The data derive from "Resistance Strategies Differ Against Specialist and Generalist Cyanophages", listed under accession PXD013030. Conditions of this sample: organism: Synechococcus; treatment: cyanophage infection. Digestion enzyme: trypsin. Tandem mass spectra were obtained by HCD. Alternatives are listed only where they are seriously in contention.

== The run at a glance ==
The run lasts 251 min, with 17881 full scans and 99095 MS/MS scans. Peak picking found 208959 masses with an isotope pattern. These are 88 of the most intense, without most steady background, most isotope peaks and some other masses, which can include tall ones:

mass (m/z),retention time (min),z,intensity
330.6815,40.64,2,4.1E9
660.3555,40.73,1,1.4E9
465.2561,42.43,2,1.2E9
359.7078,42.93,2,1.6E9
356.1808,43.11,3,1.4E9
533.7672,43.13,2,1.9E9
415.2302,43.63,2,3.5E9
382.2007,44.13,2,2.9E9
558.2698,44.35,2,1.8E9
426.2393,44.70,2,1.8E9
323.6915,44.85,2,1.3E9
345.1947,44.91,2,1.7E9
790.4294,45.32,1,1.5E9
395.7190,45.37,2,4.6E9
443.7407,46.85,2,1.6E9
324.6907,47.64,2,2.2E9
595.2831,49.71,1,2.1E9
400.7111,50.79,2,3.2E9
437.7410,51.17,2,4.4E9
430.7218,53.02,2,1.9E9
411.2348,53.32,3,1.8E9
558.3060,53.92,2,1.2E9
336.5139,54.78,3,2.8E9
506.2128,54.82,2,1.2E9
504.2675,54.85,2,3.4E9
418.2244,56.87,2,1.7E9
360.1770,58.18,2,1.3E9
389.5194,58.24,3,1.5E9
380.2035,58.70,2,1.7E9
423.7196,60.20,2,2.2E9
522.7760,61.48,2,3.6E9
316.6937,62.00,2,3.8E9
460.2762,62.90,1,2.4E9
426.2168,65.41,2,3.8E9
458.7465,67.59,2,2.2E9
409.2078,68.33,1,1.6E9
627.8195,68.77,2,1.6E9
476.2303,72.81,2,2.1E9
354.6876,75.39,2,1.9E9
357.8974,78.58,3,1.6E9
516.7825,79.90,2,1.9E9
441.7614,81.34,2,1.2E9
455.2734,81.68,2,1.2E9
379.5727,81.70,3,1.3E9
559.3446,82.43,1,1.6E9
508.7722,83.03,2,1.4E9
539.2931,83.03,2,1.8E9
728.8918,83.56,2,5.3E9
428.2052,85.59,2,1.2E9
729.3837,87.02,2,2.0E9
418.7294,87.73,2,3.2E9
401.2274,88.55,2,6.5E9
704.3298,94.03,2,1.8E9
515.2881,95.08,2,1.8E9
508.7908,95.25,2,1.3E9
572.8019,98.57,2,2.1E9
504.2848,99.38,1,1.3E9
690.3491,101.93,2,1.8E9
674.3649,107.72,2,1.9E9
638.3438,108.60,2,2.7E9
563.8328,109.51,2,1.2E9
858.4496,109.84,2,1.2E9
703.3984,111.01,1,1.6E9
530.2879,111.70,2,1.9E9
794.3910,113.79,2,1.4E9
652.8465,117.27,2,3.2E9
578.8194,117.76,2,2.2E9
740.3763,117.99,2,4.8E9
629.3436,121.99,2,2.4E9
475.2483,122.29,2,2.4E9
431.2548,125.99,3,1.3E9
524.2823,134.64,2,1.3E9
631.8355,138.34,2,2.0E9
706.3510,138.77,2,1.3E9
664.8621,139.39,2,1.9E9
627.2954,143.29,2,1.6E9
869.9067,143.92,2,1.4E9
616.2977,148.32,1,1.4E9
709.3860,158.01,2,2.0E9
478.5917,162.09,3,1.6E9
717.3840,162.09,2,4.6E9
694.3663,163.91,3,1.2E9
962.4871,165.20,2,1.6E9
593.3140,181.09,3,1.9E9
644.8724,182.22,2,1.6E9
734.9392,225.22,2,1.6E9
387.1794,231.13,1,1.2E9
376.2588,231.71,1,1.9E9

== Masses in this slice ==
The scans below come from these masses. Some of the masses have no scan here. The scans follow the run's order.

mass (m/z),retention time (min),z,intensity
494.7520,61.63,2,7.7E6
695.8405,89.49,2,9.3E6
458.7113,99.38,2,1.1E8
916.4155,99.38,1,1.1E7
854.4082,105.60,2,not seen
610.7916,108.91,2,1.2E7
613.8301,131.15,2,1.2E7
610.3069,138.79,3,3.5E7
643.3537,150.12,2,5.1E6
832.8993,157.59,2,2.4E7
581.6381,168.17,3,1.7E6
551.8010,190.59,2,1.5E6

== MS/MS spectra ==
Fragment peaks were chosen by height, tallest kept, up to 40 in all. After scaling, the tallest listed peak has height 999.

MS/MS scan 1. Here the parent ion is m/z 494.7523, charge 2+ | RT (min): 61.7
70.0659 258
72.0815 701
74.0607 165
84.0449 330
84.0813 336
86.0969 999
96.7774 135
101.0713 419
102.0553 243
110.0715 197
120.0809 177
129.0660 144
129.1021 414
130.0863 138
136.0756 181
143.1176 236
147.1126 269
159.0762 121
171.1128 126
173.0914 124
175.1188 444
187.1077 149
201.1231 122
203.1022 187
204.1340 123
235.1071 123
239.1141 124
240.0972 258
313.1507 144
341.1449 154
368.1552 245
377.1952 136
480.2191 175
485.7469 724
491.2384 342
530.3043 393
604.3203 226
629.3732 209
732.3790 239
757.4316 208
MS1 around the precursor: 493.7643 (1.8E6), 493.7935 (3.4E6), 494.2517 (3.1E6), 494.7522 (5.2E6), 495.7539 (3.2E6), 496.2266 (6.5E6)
Rank 1: QQQLNMAR
Conf.: near certain
Fragment ions: 84.0449 immonium Q-NH3, 86.0969 immonium L/I, 101.0713 a1, 175.1188 y1, 239.1141 b2-H2O, 240.0972 b2-NH3, 368.1552 b3-NH3, 377.1952 y3, 485.7469 parent-H2O++, 491.2384 y4, 604.3203 y5, 732.3790 y6

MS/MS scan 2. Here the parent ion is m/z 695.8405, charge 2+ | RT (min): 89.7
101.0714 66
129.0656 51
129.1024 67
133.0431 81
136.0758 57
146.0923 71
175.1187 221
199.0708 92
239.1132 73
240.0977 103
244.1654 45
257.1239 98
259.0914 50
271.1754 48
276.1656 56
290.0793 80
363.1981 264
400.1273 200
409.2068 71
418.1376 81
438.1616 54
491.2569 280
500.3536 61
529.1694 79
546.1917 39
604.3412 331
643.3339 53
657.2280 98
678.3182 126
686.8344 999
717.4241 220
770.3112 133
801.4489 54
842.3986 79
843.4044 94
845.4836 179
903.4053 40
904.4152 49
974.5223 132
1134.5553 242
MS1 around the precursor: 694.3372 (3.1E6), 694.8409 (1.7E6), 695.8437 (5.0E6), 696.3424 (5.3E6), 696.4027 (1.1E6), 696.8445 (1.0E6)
Rank 1: QQC(+57.02)EQLLQSTR
Conf.: near certain
Fragment ions: 101.0714 a1, 133.0431 immonium C(cam), 175.1187 y1, 239.1132 b2-H2O, 240.0977 b2-NH3, 257.1239 b2, 276.1656 y2, 290.0793 int C(+57.02)E, 363.1981 y3, 400.1273 b3-NH3, 418.1376 int QC(+57.02)E, 491.2569 y4, 529.1694 b4-NH3, 546.1917 b4, 604.3412 y5, 657.2280 b5-NH3, 686.8344 parent-H2O++, 717.4241 y6, 770.3112 b6-NH3, 845.4836 y7, 974.5223 y8, 1134.5553 y9

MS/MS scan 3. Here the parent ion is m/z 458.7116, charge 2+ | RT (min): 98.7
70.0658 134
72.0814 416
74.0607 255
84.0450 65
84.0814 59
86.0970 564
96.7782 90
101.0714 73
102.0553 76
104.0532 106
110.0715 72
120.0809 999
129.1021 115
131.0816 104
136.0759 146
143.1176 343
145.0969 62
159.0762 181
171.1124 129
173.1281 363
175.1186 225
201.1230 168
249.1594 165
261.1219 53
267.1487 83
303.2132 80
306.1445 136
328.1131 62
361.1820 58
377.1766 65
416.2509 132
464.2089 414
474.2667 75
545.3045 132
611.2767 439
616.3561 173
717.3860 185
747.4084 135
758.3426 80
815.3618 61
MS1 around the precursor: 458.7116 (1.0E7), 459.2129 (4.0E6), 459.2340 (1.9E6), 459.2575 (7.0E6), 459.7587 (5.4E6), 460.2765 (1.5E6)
Rank 1: TGFFSSDR
Conf.: near certain
Fragment ions: 74.0607 a1, 120.0809 immonium F, 131.0816 a2, 159.0762 b2, 175.1186 y1, 306.1445 b3, 377.1766 y3, 464.2089 y4, 611.2767 y5, 758.3426 y6, 815.3618 y7

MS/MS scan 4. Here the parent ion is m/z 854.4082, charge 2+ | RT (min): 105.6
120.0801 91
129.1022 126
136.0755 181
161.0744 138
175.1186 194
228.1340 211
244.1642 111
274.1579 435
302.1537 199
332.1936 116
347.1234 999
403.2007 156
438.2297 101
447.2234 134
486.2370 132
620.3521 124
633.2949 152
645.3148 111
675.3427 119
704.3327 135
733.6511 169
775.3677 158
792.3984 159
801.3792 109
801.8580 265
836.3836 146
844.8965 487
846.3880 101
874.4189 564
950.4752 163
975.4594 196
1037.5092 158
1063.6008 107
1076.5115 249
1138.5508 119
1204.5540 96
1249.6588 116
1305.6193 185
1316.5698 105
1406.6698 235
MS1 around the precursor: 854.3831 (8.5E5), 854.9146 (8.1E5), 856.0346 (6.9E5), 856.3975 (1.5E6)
Rank 1: (+57.02)-MLTTQTTPAGMSAANR
Conf.: long shot
Alternatives: M(+57.02)LTTQTTPAGMSAANR, long shot
Localization is not certain.
Fragment ions, assuming the first: 161.0744 a1, 175.1186 y1, 274.1579 a2, 302.1537 b2, 403.2007 b3, 486.2370 b4-H2O, 874.4189 y9, 975.4594 y10, 1076.5115 y11, 1305.6193 y13, 1406.6698 y14

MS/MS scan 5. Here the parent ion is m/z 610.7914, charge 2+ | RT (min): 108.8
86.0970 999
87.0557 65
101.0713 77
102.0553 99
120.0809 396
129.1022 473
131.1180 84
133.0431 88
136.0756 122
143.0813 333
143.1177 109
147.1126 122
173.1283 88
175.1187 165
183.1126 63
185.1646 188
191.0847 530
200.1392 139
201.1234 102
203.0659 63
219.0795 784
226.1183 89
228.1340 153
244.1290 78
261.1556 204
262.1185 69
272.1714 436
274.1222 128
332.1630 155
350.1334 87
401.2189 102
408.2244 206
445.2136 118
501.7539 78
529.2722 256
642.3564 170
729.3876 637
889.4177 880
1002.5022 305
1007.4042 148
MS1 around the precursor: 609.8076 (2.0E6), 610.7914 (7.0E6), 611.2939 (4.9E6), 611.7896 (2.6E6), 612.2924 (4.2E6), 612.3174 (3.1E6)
Rank 1: SMIC(+57.02)SIQEPR
Conf.: near certain
Fragment ions: 86.0970 immonium L/I, 101.0713 immonium Q, 102.0553 immonium E, 133.0431 immonium C(cam), 173.1283 int SI-CO, 175.1187 y1, 183.1126 int SI-H2O, 191.0847 a2, 201.1234 int SI, 219.0795 b2, 272.1714 y2, 274.1222 int IC(+57.02), 332.1630 b3, 445.2136 y7++, 501.7539 y8++, 529.2722 y4, 642.3564 y5, 729.3876 y6, 889.4177 y7, 1002.5022 y8

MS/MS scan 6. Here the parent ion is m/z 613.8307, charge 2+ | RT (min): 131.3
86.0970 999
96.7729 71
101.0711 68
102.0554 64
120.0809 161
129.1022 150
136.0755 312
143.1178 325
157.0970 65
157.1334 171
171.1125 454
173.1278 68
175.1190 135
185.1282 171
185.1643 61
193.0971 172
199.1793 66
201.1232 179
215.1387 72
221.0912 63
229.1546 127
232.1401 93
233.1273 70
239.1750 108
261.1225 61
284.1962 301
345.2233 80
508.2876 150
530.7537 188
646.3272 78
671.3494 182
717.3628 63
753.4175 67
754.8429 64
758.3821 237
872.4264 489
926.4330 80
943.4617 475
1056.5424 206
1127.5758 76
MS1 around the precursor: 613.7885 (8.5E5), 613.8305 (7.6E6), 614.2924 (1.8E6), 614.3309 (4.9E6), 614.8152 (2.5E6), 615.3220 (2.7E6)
Rank 1: VALANSYYLGR
Conf.: near certain
Fragment ions: 86.0970 immonium L/I, 136.0755 immonium Y, 143.1178 a2, 157.1334 int AL-CO, 171.1125 b2, 175.1190 y1, 185.1282 int AL, 232.1401 y2, 284.1962 b3, 345.2233 y3, 508.2876 y4, 671.3494 y5, 758.3821 y6, 872.4264 y7, 926.4330 y8-NH3, 943.4617 y8, 1056.5424 y9, 1127.5758 y10

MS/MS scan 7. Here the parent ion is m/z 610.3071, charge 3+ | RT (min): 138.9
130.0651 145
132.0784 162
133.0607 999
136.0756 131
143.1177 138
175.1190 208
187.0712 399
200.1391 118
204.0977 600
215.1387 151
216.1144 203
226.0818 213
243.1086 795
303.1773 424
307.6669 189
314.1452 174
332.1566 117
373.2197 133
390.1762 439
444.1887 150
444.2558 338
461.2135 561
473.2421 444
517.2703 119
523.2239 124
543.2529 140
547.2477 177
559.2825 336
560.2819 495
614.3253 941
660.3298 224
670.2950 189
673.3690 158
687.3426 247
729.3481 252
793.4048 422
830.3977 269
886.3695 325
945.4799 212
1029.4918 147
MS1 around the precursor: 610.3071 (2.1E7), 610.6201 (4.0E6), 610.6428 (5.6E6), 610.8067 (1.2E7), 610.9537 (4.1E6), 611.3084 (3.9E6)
Rank 1: GWSFRPSPNLQDAPTR
Conf.: very likely
Fragment ions: 175.1190 y1, 216.1144 a2, 373.2197 y3, 444.2558 y4, 559.2825 y5, 687.3426 y6, 793.4048 y14++, 1029.4918 b9

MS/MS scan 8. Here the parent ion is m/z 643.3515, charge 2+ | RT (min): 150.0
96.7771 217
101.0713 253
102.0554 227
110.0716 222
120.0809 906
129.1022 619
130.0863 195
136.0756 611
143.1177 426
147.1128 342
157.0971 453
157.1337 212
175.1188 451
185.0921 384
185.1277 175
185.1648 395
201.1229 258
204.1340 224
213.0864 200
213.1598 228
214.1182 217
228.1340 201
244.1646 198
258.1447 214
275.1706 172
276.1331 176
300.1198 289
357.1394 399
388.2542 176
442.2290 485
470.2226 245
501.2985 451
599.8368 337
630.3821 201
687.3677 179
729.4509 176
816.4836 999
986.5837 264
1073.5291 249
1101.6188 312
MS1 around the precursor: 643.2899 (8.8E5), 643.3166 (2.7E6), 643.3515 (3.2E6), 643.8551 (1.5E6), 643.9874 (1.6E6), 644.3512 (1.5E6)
Rank 1: SPDGISVELLQK
Conf.: near certain
Fragment ions: 101.0713 immonium Q, 102.0554 immonium E, 129.1022 y1-H2O, 130.0863 y1-NH3, 147.1128 y1, 157.0971 a2, 185.0921 b2, 258.1447 y2-NH3, 275.1706 y2, 300.1198 b3, 357.1394 b4, 388.2542 y3, 442.2290 a5, 470.2226 b5, 599.8368 y11++, 630.3821 y5, 729.4509 y6, 816.4836 y7, 986.5837 y9, 1101.6188 y10

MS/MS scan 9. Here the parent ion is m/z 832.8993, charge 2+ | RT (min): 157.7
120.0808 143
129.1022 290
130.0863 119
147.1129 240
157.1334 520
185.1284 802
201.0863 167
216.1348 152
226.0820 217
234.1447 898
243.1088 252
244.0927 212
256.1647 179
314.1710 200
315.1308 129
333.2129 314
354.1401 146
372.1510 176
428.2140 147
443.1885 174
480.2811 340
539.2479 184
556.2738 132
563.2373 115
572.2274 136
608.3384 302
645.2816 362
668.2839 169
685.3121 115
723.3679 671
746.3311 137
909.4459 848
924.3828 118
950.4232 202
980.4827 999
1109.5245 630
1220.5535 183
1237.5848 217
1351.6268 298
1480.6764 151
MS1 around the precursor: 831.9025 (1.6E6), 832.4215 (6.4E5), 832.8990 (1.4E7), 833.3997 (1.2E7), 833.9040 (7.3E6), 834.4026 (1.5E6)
Rank 1: IAENQEAWDQFVSK
Conf.: near certain
Fragment ions: 120.0808 immonium F, 129.1022 y1-H2O, 130.0863 y1-NH3, 147.1129 y1, 157.1334 a2, 185.1284 b2, 201.0863 int AE, 216.1348 y2-H2O, 226.0820 int EN-H2O, 234.1447 y2, 243.1088 int NQ, 244.0927 int EN, 314.1710 b3, 315.1308 int AEN, 333.2129 y3, 354.1401 int ENQ-H2O, 372.1510 int ENQ, 428.2140 b4, 443.1885 int AENQ, 480.2811 y4, 539.2479 b5-NH3, 556.2738 b5, 608.3384 y5, 668.2839 b6-NH3, 685.3121 b6, 723.3679 y6, 909.4459 y7, 980.4827 y8, 1109.5245 y9, 1220.5535 y10-NH3, 1237.5848 y10, 1351.6268 y11, 1480.6764 y12

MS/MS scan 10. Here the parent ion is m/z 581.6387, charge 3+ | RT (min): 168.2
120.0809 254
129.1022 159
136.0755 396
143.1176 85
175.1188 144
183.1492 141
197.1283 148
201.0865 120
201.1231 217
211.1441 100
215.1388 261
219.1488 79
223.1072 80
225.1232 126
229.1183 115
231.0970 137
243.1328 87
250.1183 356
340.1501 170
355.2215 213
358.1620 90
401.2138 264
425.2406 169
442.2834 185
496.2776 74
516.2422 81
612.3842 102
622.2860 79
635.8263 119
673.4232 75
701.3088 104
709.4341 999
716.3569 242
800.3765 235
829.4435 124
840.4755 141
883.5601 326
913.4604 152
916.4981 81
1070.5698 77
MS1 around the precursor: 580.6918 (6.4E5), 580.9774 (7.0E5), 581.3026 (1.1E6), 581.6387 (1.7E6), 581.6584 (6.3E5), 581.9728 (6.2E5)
Rank 1: KGDEAEAVILSIDPER as its M+1 isotope
Conf.: very likely
Fragment ions: 175.1188 y1, 401.2138 y3, 516.2422 y4, 701.3088 b7, 716.3569 y6, 800.3765 b8, 829.4435 y7, 913.4604 b9

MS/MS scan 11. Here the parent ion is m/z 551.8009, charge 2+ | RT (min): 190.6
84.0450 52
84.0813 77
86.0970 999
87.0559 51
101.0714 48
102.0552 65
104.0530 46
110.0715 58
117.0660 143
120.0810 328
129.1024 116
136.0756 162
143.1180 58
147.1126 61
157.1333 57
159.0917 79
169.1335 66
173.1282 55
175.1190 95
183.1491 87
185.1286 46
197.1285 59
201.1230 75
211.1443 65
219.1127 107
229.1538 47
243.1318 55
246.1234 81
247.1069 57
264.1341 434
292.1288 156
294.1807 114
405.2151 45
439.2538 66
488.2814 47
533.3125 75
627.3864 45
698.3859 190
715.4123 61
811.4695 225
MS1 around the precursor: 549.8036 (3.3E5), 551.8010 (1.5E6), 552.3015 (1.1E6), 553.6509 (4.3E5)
Rank 1: (+57.02)-SFIFTGVFK
Conf.: toss-up
Fragment ions: 84.0813 immonium K-NH3, 86.0970 immonium L/I, 117.0660 a1, 120.0810 immonium F, 129.1024 y1-H2O, 147.1126 y1, 264.1341 a2, 292.1288 b2, 294.1807 y2, 405.2151 b3, 533.3125 y5-H2O, 698.3859 y6, 811.4695 y7

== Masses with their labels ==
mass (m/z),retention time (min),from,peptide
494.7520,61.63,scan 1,QQQLNMAR
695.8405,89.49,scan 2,QQC(+57.02)EQLLQSTR
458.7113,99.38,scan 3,TGFFSSDR
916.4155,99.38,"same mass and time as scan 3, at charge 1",TGFFSSDR
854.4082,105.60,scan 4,(+57.02)-MLTTQTTPAGMSAANR (only a guess)
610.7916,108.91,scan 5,SMIC(+57.02)SIQEPR
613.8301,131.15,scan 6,VALANSYYLGR
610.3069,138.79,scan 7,GWSFRPSPNLQDAPTR
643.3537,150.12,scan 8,SPDGISVELLQK
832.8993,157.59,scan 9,IAENQEAWDQFVSK
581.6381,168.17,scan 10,KGDEAEAVILSIDPER as its M+1 isotope
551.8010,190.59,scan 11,(+57.02)-SFIFTGVFK (only a guess)